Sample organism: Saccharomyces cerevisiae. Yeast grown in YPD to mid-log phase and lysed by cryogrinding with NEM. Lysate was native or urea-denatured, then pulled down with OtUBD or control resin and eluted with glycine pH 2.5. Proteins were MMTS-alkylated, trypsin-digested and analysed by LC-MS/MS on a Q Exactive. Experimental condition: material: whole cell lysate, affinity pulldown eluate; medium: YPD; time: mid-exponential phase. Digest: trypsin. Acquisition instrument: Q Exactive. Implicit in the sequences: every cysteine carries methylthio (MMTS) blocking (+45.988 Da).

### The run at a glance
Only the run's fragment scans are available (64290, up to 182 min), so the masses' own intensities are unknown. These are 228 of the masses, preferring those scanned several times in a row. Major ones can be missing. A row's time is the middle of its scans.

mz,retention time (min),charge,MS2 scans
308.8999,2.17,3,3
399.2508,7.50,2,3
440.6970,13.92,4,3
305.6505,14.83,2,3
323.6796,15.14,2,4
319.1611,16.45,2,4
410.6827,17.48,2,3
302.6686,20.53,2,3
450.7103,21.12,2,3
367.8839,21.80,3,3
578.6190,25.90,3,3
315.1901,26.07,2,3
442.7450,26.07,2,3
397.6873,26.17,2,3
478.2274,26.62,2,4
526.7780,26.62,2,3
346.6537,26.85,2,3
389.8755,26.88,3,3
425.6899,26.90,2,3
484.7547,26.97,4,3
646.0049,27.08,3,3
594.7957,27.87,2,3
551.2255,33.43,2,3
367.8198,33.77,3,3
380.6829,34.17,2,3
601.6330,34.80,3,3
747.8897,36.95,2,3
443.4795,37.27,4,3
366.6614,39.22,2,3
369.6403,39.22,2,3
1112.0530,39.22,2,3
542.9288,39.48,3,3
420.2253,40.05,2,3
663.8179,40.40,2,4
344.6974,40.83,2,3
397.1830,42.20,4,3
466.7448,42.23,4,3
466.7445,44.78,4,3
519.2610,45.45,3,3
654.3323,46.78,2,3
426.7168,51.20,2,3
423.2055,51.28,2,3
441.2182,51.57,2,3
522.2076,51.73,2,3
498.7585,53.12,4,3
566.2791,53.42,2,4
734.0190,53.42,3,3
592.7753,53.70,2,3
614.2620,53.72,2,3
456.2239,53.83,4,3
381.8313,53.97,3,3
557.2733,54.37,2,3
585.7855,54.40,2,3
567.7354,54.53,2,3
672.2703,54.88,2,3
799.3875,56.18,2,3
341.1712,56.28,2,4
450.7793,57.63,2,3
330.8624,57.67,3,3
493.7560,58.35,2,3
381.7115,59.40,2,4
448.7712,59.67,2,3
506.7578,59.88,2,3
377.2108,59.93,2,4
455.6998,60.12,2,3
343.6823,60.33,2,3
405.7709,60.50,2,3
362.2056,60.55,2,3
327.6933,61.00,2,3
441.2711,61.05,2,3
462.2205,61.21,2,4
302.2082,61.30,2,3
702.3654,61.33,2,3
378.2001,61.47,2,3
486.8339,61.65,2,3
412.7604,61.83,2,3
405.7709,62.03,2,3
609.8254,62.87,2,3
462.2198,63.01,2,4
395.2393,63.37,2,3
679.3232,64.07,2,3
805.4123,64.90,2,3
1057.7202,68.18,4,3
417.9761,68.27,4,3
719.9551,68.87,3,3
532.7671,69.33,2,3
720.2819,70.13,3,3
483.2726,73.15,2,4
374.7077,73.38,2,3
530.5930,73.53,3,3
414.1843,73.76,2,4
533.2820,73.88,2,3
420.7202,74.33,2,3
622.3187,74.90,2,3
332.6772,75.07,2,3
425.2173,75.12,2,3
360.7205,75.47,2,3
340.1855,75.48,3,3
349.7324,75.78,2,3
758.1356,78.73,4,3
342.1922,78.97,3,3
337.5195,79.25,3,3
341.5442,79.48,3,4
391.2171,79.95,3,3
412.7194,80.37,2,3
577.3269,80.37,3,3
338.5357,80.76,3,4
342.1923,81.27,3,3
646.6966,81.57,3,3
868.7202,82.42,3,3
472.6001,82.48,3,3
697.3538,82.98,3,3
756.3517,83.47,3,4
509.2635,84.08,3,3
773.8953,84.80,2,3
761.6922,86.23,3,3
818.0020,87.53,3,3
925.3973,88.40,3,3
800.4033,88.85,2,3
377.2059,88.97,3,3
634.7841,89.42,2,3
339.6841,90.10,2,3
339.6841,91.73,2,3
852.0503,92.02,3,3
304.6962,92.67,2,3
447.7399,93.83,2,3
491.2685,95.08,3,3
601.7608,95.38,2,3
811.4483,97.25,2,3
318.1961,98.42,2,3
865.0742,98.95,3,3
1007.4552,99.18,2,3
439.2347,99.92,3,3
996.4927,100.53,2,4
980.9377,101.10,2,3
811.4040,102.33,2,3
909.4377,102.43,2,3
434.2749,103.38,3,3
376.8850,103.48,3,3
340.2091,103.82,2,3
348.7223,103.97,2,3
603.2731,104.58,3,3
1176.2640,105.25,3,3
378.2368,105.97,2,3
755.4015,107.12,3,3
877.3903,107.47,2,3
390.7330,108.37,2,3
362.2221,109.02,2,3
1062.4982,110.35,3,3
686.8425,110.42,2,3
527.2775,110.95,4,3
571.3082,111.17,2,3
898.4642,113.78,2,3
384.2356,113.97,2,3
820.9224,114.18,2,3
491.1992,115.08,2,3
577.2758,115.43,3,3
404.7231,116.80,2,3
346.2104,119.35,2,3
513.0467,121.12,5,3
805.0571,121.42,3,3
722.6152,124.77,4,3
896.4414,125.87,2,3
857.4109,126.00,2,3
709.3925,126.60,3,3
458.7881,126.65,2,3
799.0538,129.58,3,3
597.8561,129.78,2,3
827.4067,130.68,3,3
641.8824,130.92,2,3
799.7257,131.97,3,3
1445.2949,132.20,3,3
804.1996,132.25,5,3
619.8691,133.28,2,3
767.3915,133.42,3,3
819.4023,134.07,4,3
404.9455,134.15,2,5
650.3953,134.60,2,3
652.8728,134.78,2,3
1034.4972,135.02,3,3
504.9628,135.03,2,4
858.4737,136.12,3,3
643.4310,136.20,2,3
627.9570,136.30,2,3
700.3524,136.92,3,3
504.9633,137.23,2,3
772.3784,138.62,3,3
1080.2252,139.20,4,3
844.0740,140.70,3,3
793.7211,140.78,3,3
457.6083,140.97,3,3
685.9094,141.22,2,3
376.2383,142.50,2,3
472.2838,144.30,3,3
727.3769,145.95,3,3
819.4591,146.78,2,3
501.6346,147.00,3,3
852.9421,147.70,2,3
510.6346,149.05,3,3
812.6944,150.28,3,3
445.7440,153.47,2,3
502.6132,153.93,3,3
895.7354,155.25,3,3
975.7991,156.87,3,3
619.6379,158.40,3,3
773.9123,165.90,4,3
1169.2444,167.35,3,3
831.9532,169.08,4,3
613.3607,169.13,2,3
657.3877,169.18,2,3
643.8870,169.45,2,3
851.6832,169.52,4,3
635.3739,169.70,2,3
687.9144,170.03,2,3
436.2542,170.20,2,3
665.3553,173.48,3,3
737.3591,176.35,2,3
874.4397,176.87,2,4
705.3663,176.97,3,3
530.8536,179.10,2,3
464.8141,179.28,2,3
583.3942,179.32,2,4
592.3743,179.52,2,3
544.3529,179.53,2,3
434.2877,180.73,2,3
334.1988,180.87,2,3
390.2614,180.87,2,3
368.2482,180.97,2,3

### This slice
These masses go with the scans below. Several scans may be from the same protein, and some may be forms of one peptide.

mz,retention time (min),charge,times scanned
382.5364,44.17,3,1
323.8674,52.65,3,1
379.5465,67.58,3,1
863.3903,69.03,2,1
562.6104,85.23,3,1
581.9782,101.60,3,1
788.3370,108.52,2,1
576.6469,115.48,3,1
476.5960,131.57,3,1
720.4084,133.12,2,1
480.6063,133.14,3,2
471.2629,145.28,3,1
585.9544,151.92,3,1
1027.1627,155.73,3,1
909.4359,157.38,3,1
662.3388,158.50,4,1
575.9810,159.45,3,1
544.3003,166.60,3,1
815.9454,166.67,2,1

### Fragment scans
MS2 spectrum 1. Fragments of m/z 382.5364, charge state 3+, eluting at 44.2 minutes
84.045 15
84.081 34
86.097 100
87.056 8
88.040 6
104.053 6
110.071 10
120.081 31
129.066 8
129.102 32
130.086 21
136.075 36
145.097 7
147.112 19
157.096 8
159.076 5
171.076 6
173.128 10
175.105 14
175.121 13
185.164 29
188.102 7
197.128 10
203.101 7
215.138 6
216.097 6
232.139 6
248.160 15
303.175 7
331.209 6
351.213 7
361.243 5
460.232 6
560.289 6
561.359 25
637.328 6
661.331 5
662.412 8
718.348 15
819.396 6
Peptide call: LVNTGFEHTK
Conf.: 99%
Source protein: Biotin--protein ligase (BPL1, P48445)
Peak identities: 84.045 -> immonium E-H2O, 84.081 -> immonium K-NH3, 86.097 -> immonium L/I, 87.056 -> immonium N, 110.071 -> immonium H, 120.081 -> immonium F, 129.102 -> y1-H2O, 130.086 -> y1-NH3, 147.112 -> y1, 159.076 -> internal TG, 185.164 -> a2, 188.102 -> internal NT-CO, 216.097 -> internal NT, 248.160 -> y2, 661.331 -> y5, 718.348 -> y6, 819.396 -> y7

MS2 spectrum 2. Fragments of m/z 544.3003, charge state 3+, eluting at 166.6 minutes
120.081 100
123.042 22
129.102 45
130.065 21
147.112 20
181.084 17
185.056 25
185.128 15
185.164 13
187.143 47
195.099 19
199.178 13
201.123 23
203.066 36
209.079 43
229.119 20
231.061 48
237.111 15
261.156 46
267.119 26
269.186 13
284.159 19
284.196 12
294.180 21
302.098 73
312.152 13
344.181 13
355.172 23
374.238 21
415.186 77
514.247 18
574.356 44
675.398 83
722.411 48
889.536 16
Peptide call: DDALVVETITSLLNK
Conf.: 99%
Source protein: Exosome complex component RRP42 (RRP42, Q12277)
Peak identities: 129.102 -> y1-H2O, 147.112 -> y1, 185.128 -> internal AL, 201.123 -> internal SL, 203.066 -> a2, 229.119 -> internal VE, 231.061 -> b2, 261.156 -> y2, 284.196 -> internal ALV, 302.098 -> b3, 344.181 -> internal ETI, 374.238 -> y3, 415.186 -> b4, 514.247 -> b5, 574.356 -> y5, 675.398 -> y6, 889.536 -> y8

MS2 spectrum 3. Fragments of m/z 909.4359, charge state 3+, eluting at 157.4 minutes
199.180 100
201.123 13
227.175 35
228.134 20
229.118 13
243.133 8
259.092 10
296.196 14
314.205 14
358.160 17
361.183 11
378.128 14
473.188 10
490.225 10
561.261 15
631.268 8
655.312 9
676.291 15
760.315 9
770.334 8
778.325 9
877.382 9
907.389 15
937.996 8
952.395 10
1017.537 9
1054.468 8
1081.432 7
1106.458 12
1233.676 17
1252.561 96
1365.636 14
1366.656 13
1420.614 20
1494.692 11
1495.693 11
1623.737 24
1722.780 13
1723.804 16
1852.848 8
Peptide call: LISAFDDLEVEELPTFHDYDMVK
Conf.: 99%
Source protein: Exosome complex component RRP42 (RRP42, Q12277)
Peak identities: 199.180 -> a2, 201.123 -> internal IS, 227.175 -> b2, 229.118 -> internal DL, 243.133 -> internal LE, 259.092 -> internal EE, 296.196 -> b3-H2O, 314.205 -> b3, 358.160 -> internal DLE, 378.128 -> internal FDD, 473.188 -> internal DDLE, 655.312 -> y5, 770.334 -> y6, 907.389 -> y7, 1054.468 -> y8, 1252.561 -> y10, 1365.636 -> y11, 1494.692 -> y12, 1495.693 -> y12 13C, 1623.737 -> y13, 1722.780 -> y14

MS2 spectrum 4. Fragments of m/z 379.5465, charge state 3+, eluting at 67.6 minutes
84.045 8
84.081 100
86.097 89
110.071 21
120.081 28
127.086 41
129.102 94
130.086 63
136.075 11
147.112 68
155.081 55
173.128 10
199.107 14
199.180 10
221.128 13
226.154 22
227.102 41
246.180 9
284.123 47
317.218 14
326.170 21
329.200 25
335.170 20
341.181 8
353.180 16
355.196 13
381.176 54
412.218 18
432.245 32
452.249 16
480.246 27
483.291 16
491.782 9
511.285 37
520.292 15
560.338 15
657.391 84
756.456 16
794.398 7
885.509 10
Peptide call: PGPEVPKDAVK
Conf.: 99%
Source protein: 6-phosphogluconate dehydrogenase, decarboxylating 1 (GND1, P38720)
Peak identities: 84.045 -> immonium E-H2O, 84.081 -> immonium K-NH3, 127.086 -> a2, 129.102 -> y1-H2O, 130.086 -> y1-NH3, 147.112 -> y1, 155.081 -> b2, 199.107 -> internal PE-CO, 226.154 -> internal PK, 227.102 -> internal PE, 246.180 -> y2, 284.123 -> internal GPE, 317.218 -> y3, 326.170 -> internal PEV, 329.200 -> y6²⁺, 341.181 -> internal PKD, 353.180 -> a4, 381.176 -> b4, 412.218 -> internal PKDA, 432.245 -> y4, 452.249 -> a5, 480.246 -> b5, 491.782 -> y9²⁺, 511.285 -> y10-H2O²⁺, 520.292 -> y10²⁺, 560.338 -> y5, 657.391 -> y6, 756.456 -> y7, 885.509 -> y8

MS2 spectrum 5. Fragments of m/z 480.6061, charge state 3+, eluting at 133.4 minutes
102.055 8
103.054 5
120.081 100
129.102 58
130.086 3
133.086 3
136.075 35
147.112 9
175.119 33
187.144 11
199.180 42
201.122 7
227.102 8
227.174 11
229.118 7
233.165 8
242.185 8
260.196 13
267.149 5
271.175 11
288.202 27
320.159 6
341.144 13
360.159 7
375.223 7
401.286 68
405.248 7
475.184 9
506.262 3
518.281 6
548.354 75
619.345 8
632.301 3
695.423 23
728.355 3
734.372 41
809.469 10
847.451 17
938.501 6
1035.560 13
Peptide call: IKYPENFFILR
Conf.: 60%
Other candidates: IKYPENFFLLR (confidence 35%)
Leucine and isoleucine cannot be told apart here.
Source protein: Serine/threonine-protein phosphatase PP1-2 (GLC7, P32598) (or a close relative)
Peak identities (best match): 102.055 -> immonium E, 120.081 -> immonium F, 136.075 -> immonium Y, 175.119 -> y1, 199.180 -> internal IL-CO, 227.102 -> internal PE, 227.174 -> internal IL, 242.185 -> b2, 271.175 -> y2-NH3, 288.202 -> y2, 341.144 -> internal PEN, 401.286 -> y3, 405.248 -> b3, 518.281 -> y8²⁺, 548.354 -> y4, 695.423 -> y5, 728.355 -> b6-NH3, 809.469 -> y6, 938.501 -> y7, 1035.560 -> y8

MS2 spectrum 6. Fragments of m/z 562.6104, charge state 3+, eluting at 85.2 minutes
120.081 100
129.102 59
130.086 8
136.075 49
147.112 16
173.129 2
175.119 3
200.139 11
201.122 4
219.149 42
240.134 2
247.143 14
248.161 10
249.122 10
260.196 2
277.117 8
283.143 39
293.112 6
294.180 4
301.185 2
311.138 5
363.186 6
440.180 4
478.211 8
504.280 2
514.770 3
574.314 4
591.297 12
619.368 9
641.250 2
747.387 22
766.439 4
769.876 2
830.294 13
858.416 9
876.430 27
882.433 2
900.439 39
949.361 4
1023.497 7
Peptide call: FYEFAKPNDENALK
Conf.: 99%
Source protein: tRNA(His) guanylyltransferase (THG1, P53215)
Peak identities: 120.081 -> immonium F, 129.102 -> y1-H2O, 130.086 -> y1-NH3, 136.075 -> immonium Y, 147.112 -> y1, 200.139 -> internal AK, 249.122 -> internal EF-CO, 260.196 -> y2, 277.117 -> internal EF, 283.143 -> a2, 293.112 -> internal YE, 311.138 -> b2, 440.180 -> b3, 514.770 -> y9²⁺, 574.314 -> y5, 641.250 -> internal PNDENA, 769.876 -> y13²⁺, 882.433 -> y8-H2O, 900.439 -> y8

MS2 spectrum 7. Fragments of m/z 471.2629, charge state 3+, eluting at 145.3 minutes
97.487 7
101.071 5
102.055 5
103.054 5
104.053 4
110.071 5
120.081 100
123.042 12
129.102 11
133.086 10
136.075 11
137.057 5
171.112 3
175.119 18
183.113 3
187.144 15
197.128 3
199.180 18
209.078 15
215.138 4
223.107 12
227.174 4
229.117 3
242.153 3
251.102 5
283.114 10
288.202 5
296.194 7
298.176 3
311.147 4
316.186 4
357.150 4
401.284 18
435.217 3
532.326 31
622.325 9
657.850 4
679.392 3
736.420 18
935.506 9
Peptide call: IISYAQGFMLIR
Conf.: 99%
Source protein: 6-phosphogluconate dehydrogenase, decarboxylating 1 (GND1, P38720) (or a close relative)
Peak identities: 101.071 -> immonium Q, 104.053 -> immonium M, 120.081 -> immonium F, 136.075 -> immonium Y, 175.119 -> y1, 199.180 -> a2, 223.107 -> internal SY-CO, 227.174 -> b2, 251.102 -> internal SY, 288.202 -> y2, 296.194 -> b3-H2O, 401.284 -> y3, 532.326 -> y4, 679.392 -> y5, 736.420 -> y6, 935.506 -> y8

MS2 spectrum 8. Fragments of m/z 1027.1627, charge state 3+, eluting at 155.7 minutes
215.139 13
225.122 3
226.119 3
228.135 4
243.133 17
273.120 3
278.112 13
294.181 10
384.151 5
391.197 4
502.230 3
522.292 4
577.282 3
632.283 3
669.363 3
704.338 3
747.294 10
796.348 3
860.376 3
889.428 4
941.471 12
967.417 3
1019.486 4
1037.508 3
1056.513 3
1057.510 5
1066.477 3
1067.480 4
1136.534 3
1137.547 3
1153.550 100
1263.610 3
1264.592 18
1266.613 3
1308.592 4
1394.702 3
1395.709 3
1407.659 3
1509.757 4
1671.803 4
Peptide call: ELVSGSSTQFTGNVYNLQPDGNTFDIFK as its M+1 isotope
Conf.: 90%
Source protein: Biotin--protein ligase (BPL1, P48445)
Peak identities: 215.139 -> a2, 225.122 -> b2-H2O, 226.119 -> internal QP, 228.135 -> internal NL, 243.133 -> b2, 273.120 -> internal TGN, 278.112 -> internal YN, 294.181 -> y2, 384.151 -> internal PDGN, 391.197 -> internal YNL, 522.292 -> y4, 577.282 -> y10²⁺, 669.363 -> y5, 889.428 -> b9, 941.471 -> y8, 1019.486 -> b10-NH3, 1056.513 -> y9, 1057.510 -> y9 13C, 1136.534 -> y10-NH3, 1137.547 -> b11, 1153.550 -> y10, 1263.610 -> y11-H2O, 1264.592 -> y11-NH3, 1308.592 -> b13, 1394.702 -> y12, 1395.709 -> y12 13C, 1407.659 -> b14, 1671.803 -> y14

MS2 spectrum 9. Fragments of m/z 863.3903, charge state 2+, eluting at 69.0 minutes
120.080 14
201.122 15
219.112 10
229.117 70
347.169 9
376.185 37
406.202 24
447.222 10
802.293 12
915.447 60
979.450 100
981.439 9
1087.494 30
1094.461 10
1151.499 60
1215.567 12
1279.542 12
Peptide call: VEFAQGDPTM[Oxidation]EVSGSR
Conf.: 90%
Source protein: Biotin--protein ligase (BPL1, P48445)
Peak identities: 120.080 -> immonium F, 201.122 -> a2, 219.112 -> internal FA, 229.117 -> b2, 347.169 -> internal FAQ, 376.185 -> b3, 406.202 -> y4, 447.222 -> b4, 915.447 -> y9-CH4SO, 979.450 -> y9, 1087.494 -> y11-CH4SO, 1094.461 -> y10, 1151.499 -> y11, 1279.542 -> y12

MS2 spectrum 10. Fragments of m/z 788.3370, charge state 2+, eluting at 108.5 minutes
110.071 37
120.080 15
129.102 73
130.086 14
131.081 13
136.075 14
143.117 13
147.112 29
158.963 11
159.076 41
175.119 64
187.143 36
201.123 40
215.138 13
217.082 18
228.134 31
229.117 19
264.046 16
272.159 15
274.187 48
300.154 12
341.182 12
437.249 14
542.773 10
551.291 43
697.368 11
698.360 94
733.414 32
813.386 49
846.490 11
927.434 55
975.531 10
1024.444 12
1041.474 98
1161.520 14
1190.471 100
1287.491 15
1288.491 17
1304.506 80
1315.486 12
Peptide call: TGLNCNNDFNYVR
Conf.: 99%
Source protein: Biotin--protein ligase (BPL1, P48445)
Peak identities: 120.080 -> immonium F, 131.081 -> a2, 136.075 -> immonium Y, 159.076 -> b2, 175.119 -> y1, 228.134 -> internal LN, 264.046 -> internal NC, 272.159 -> b3, 274.187 -> y2, 437.249 -> y3, 551.291 -> y4, 698.360 -> y5, 813.386 -> y6, 927.434 -> y7, 1024.444 -> y8-NH3, 1041.474 -> y8, 1190.471 -> y9, 1287.491 -> y10-NH3, 1288.491 -> y10-NH3 13C, 1304.506 -> y10

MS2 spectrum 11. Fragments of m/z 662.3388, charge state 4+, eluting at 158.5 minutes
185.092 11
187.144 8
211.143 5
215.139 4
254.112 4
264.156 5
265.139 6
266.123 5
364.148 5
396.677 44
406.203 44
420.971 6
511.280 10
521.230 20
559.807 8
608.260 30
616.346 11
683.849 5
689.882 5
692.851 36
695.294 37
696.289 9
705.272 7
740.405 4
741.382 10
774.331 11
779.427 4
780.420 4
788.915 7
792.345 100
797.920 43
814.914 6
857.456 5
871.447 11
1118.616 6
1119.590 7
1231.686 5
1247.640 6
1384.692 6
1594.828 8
Peptide call: LPHQFRPIEIFTDFLPSSN[Deamidated]GSSR
Conf.: 99%
Source protein: Exosome complex component RRP42 (RRP42, Q12277)
Peak identities: 185.092 -> internal PS, 211.143 -> b2, 266.123 -> internal HQ, 364.148 -> internal FTD, 396.677 -> y8²⁺, 406.203 -> y4, 521.230 -> y5, 559.807 -> b9²⁺, 608.260 -> y6, 616.346 -> b10²⁺, 689.882 -> b11²⁺, 695.294 -> y7, 740.405 -> b12²⁺, 774.331 -> y8-H2O, 779.427 -> b6, 788.915 -> b13-H2O²⁺, 792.345 -> y8, 797.920 -> b13²⁺, 871.447 -> b14²⁺, 1118.616 -> b9, 1231.686 -> b10, 1594.828 -> b13

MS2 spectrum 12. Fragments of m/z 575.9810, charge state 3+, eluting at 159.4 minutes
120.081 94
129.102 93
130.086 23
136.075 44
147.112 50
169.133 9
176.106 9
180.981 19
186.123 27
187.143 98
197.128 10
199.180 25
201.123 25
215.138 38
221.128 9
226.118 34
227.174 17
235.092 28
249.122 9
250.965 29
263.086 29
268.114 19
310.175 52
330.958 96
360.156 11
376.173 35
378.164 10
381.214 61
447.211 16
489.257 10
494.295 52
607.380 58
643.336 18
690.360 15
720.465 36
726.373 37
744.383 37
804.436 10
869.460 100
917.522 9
Peptide call: GKQSLETICLLLAYK
Conf.: 99%
Source protein: Serine/threonine-protein phosphatase PP1-2 (GLC7, P32598)
Peak identities: 129.102 -> y1-H2O, 130.086 -> y1-NH3, 136.075 -> immonium Y, 147.112 -> y1, 186.123 -> b2, 187.143 -> internal TI-CO, 197.128 -> internal TI-H2O, 199.180 -> internal LL-CO, 201.123 -> internal SL, 215.138 -> internal TI, 227.174 -> internal LL, 235.092 -> internal IC-CO, 263.086 -> internal IC, 310.175 -> y2, 376.173 -> internal ICL, 381.214 -> y3, 489.257 -> internal ICLL, 494.295 -> y4, 607.380 -> y5, 643.336 -> b6, 720.465 -> y6, 726.373 -> b7-H2O, 744.383 -> b7, 869.460 -> y7

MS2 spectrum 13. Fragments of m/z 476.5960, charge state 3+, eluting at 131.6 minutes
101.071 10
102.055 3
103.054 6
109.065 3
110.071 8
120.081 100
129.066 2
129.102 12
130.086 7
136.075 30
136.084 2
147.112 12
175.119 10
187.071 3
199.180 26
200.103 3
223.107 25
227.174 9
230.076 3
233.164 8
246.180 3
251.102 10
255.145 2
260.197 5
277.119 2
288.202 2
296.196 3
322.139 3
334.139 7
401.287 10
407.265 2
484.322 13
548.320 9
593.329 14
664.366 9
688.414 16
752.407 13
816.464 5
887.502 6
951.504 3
Against scan 7, this peptide measures about 16.00 Da heavier. The peaks in common include that scan's b2, y1, y2 and y3. Moved by the same mass: scan 7's y4 to 548.320, y6 to 752.407, y8 to 951.504.
Peptide call: IISYAQGFM[Oxidation]LIR
Conf.: 99%
Source protein: 6-phosphogluconate dehydrogenase, decarboxylating 1 (GND1, P38720) (or a close relative)
Peak identities: 101.071 -> immonium Q, 120.081 -> immonium F, 136.075 -> immonium Y, 175.119 -> y1, 199.180 -> a2, 200.103 -> internal AQ, 223.107 -> internal SY-CO, 227.174 -> b2, 251.102 -> internal SY, 288.202 -> y2, 296.196 -> b3-H2O, 322.139 -> internal SYA, 401.287 -> y3, 484.322 -> y4-CH4SO, 548.320 -> y4, 688.414 -> y6-CH4SO, 752.407 -> y6, 816.464 -> y7-CH4SO, 887.502 -> y8-CH4SO, 951.504 -> y8

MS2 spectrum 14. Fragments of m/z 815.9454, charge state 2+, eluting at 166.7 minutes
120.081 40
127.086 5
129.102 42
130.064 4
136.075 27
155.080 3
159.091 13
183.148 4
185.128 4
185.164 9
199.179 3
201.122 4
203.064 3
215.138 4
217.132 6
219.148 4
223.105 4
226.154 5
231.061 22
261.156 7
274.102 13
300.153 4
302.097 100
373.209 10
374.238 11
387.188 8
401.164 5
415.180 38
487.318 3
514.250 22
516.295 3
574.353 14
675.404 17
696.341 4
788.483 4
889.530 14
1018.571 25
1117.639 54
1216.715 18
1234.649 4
Same neutral mass as scan 2, in a different charge state and at about the same time. Recurring here: scan 2's b3, b4, b5, y2, y3, y5, y6 and y8.
Peptide call: DDALVVETITSLLNK
Conf.: 99%
Source protein: Exosome complex component RRP42 (RRP42, Q12277)
Peak identities: 129.102 -> y1-H2O, 185.128 -> internal AL, 201.122 -> internal SL, 203.064 -> a2, 215.138 -> internal TI, 231.061 -> b2, 261.156 -> y2, 274.102 -> a3, 300.153 -> internal DAL, 302.097 -> b3, 374.238 -> y3, 387.188 -> a4, 415.180 -> b4, 487.318 -> y4, 514.250 -> b5, 574.353 -> y5, 675.404 -> y6, 788.483 -> y7, 889.530 -> y8, 1018.571 -> y9, 1117.639 -> y10, 1216.715 -> y11

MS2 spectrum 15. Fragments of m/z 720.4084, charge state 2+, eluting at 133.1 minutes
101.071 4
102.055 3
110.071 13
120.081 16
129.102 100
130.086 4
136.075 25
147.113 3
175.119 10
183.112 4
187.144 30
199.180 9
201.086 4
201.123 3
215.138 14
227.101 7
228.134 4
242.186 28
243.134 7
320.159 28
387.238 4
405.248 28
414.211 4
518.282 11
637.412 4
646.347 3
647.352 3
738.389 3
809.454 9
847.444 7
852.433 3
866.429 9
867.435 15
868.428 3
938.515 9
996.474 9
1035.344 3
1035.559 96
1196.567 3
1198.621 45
Peptide call: IKYPENFFILR
Conf.: 60%
Other candidates: IKYPENFFLLR (confidence 35%)
Leucine and isoleucine cannot be told apart here.
Source protein: Serine/threonine-protein phosphatase PP1-2 (GLC7, P32598) (or a close relative)
Peak identities (best match): 102.055 -> immonium E, 120.081 -> immonium F, 136.075 -> immonium Y, 175.119 -> y1, 227.101 -> internal PE, 242.186 -> b2, 387.238 -> b3-H2O, 405.248 -> b3, 518.282 -> y8²⁺, 938.515 -> y7, 1035.559 -> y8, 1198.621 -> y9

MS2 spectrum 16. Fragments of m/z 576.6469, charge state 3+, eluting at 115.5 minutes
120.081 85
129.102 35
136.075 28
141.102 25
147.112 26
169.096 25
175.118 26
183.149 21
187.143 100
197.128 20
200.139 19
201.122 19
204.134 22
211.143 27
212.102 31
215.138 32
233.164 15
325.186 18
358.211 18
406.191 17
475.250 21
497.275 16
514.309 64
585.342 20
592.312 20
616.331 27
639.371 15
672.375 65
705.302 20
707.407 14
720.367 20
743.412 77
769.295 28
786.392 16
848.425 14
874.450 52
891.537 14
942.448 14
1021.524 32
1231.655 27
Peptide call: APNLTPLFMASAPNKR
Conf.: 99%
Source protein: Biotin--protein ligase (BPL1, P48445)
Peak identities: 120.081 -> immonium F, 141.102 -> a2, 169.096 -> b2, 175.118 -> y1, 183.149 -> internal PL-CO, 187.143 -> internal LT-CO, 197.128 -> internal LT-H2O, 211.143 -> internal PL, 212.102 -> internal PN, 215.138 -> internal LT, 325.186 -> internal PNL, 358.211 -> internal PLF, 497.275 -> b5, 514.309 -> y4, 585.342 -> y5, 616.331 -> y11²⁺, 672.375 -> y6, 707.407 -> b7, 743.412 -> y7, 874.450 -> y8, 1021.524 -> y9, 1231.655 -> y11

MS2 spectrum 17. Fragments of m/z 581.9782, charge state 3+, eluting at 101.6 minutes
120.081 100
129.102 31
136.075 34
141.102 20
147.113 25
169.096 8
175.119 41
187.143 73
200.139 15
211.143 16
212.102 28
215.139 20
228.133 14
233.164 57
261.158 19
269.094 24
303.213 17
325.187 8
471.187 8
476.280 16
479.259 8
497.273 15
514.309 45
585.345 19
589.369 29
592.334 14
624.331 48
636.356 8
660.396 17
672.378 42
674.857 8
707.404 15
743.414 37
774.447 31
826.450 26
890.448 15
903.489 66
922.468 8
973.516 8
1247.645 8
Compared with scan 16, this peptide measures about 15.99 Da heavier. Recurring here: scan 16's b2, b5, b7, y1, y4, y5, y6 and y7. Shifted by that mass, divided by the ion's charge: that scan's y8 to 890.448, y11 to 1247.645, y11²⁺ to 624.331.
Peptide call: APNLTPLFM[Oxidation]ASAPNKR
Conf.: 99%
Source protein: Biotin--protein ligase (BPL1, P48445)
Peak identities: 120.081 -> immonium F, 141.102 -> a2, 169.096 -> b2, 175.119 -> y1, 187.143 -> internal LT-CO, 200.139 -> internal NL-CO, 211.143 -> internal PL, 212.102 -> internal PN, 215.139 -> internal LT, 228.133 -> internal NL, 233.164 -> internal LF-CO, 261.158 -> internal LF, 303.213 -> y2, 325.187 -> internal PNL, 479.259 -> b5-H2O, 497.273 -> b5, 514.309 -> y4, 585.345 -> y5, 592.334 -> y11-CH4SO²⁺, 624.331 -> y11²⁺, 672.378 -> y6, 674.857 -> y12²⁺, 707.404 -> b7, 743.414 -> y7, 826.450 -> y8-CH4SO, 890.448 -> y8, 973.516 -> y9-CH4SO, 1247.645 -> y11

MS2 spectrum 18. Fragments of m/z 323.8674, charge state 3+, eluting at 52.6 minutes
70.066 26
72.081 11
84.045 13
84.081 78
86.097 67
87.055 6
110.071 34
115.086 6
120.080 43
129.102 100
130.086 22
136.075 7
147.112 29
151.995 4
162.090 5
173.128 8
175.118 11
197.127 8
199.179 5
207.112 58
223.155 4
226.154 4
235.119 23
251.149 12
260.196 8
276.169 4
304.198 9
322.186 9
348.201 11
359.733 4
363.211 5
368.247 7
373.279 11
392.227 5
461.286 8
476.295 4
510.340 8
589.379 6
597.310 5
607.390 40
Peptide call: SFKPHLLK
Conf.: 99%
Source protein: Exosome complex component RRP42 (RRP42, Q12277)
Peak identities: 70.066 -> immonium P, 84.081 -> immonium K-NH3, 86.097 -> immonium L/I, 110.071 -> immonium H, 120.080 -> immonium F, 129.102 -> y1-H2O, 130.086 -> y1-NH3, 147.112 -> y1, 207.112 -> a2, 223.155 -> internal HL-CO, 226.154 -> internal KP, 235.119 -> internal PH, 251.149 -> internal HL, 260.196 -> y2, 276.169 -> internal FK, 304.198 -> y5²⁺, 348.201 -> internal PHL, 359.733 -> y6-NH3²⁺, 363.211 -> internal KPH, 368.247 -> y6²⁺, 373.279 -> y3, 461.286 -> internal PHLL, 476.295 -> internal KPHL, 510.340 -> y4, 597.310 -> b5, 607.390 -> y5

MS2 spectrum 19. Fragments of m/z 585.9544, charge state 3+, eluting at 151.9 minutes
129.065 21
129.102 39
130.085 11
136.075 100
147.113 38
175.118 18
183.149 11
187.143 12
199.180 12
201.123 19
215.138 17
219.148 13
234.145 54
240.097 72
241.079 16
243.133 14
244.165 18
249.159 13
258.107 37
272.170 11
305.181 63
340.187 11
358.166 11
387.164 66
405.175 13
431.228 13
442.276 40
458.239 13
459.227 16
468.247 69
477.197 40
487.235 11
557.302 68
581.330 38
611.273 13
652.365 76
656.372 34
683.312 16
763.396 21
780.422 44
Peptide call: EQFVDDLEQALYASK
Conf.: 99%
Source protein: 6-phosphogluconate dehydrogenase, decarboxylating 1 (GND1, P38720)
Peak identities: 129.102 -> y1-H2O, 130.085 -> y1-NH3, 136.075 -> immonium Y, 147.113 -> y1, 215.138 -> internal LE-CO, 234.145 -> y2, 240.097 -> b2-H2O, 241.079 -> b2-NH3, 243.133 -> internal LE, 258.107 -> b2, 305.181 -> y3, 387.164 -> b3-H2O, 405.175 -> b3, 468.247 -> y4, 477.197 -> internal FVDD, 581.330 -> y5, 652.365 -> y6, 763.396 -> y7-NH3, 780.422 -> y7

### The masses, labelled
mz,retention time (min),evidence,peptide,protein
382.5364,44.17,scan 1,LVNTGFEHTK,BPL1
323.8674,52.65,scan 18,SFKPHLLK,RRP42
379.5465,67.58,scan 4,PGPEVPKDAVK,GND1
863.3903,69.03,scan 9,VEFAQGDPTM[Oxidation]EVSGSR,BPL1
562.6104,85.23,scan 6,FYEFAKPNDENALK,THG1
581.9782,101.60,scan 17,APNLTPLFM[Oxidation]ASAPNKR,BPL1
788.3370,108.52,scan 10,TGLNCNNDFNYVR,BPL1
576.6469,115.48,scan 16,APNLTPLFMASAPNKR,BPL1
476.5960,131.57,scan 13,IISYAQGFM[Oxidation]LIR,GND1 (or a close relative)
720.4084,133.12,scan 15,IKYPENFFILR (I or L uncertain),GLC7 (or a close relative)
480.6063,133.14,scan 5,IKYPENFFILR (I or L uncertain),GLC7 (or a close relative)
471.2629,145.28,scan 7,IISYAQGFMLIR,GND1 (or a close relative)
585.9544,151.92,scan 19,EQFVDDLEQALYASK,GND1
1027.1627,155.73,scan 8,ELVSGSSTQFTGNVYNLQPDGNTFDIFK as its M+1 isotope,BPL1
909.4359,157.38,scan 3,LISAFDDLEVEELPTFHDYDMVK,RRP42
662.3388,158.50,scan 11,LPHQFRPIEIFTDFLPSSN[Deamidated]GSSR,RRP42
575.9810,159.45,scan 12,GKQSLETICLLLAYK,GLC7
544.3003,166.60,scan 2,DDALVVETITSLLNK,RRP42
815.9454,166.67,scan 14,DDALVVETITSLLNK,RRP42

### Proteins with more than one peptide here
- Scans 1, 8, 9, 10, 16 and 17: 5 peptides of Biotin--protein ligase (BPL1, P48445). These scans cover residues 99-114, 257-285, 508-517 and 654-681 of its 690 residues.
- Scans 2, 3, 11, 14 and 18: 4 peptides of Exosome complex component RRP42 (RRP42, Q12277). These scans cover residues 27-49, 87-101, 157-179 and 238-245 of its 265 residues.
- Scans 4, 7, 13 and 19: 3 peptides of 6-phosphogluconate dehydrogenase, decarboxylating 1 (GND1, P38720). These scans cover residues 303-313 and 316-342 of its 489 residues. 1 of the peptides could also come from a close relative.
- Scans 5, 12 and 15: 2 peptides of Serine/threonine-protein phosphatase PP1-2 (GLC7, P32598). These scans cover residues 96-121 of its 312 residues. 1 of the peptides could also come from a close relative.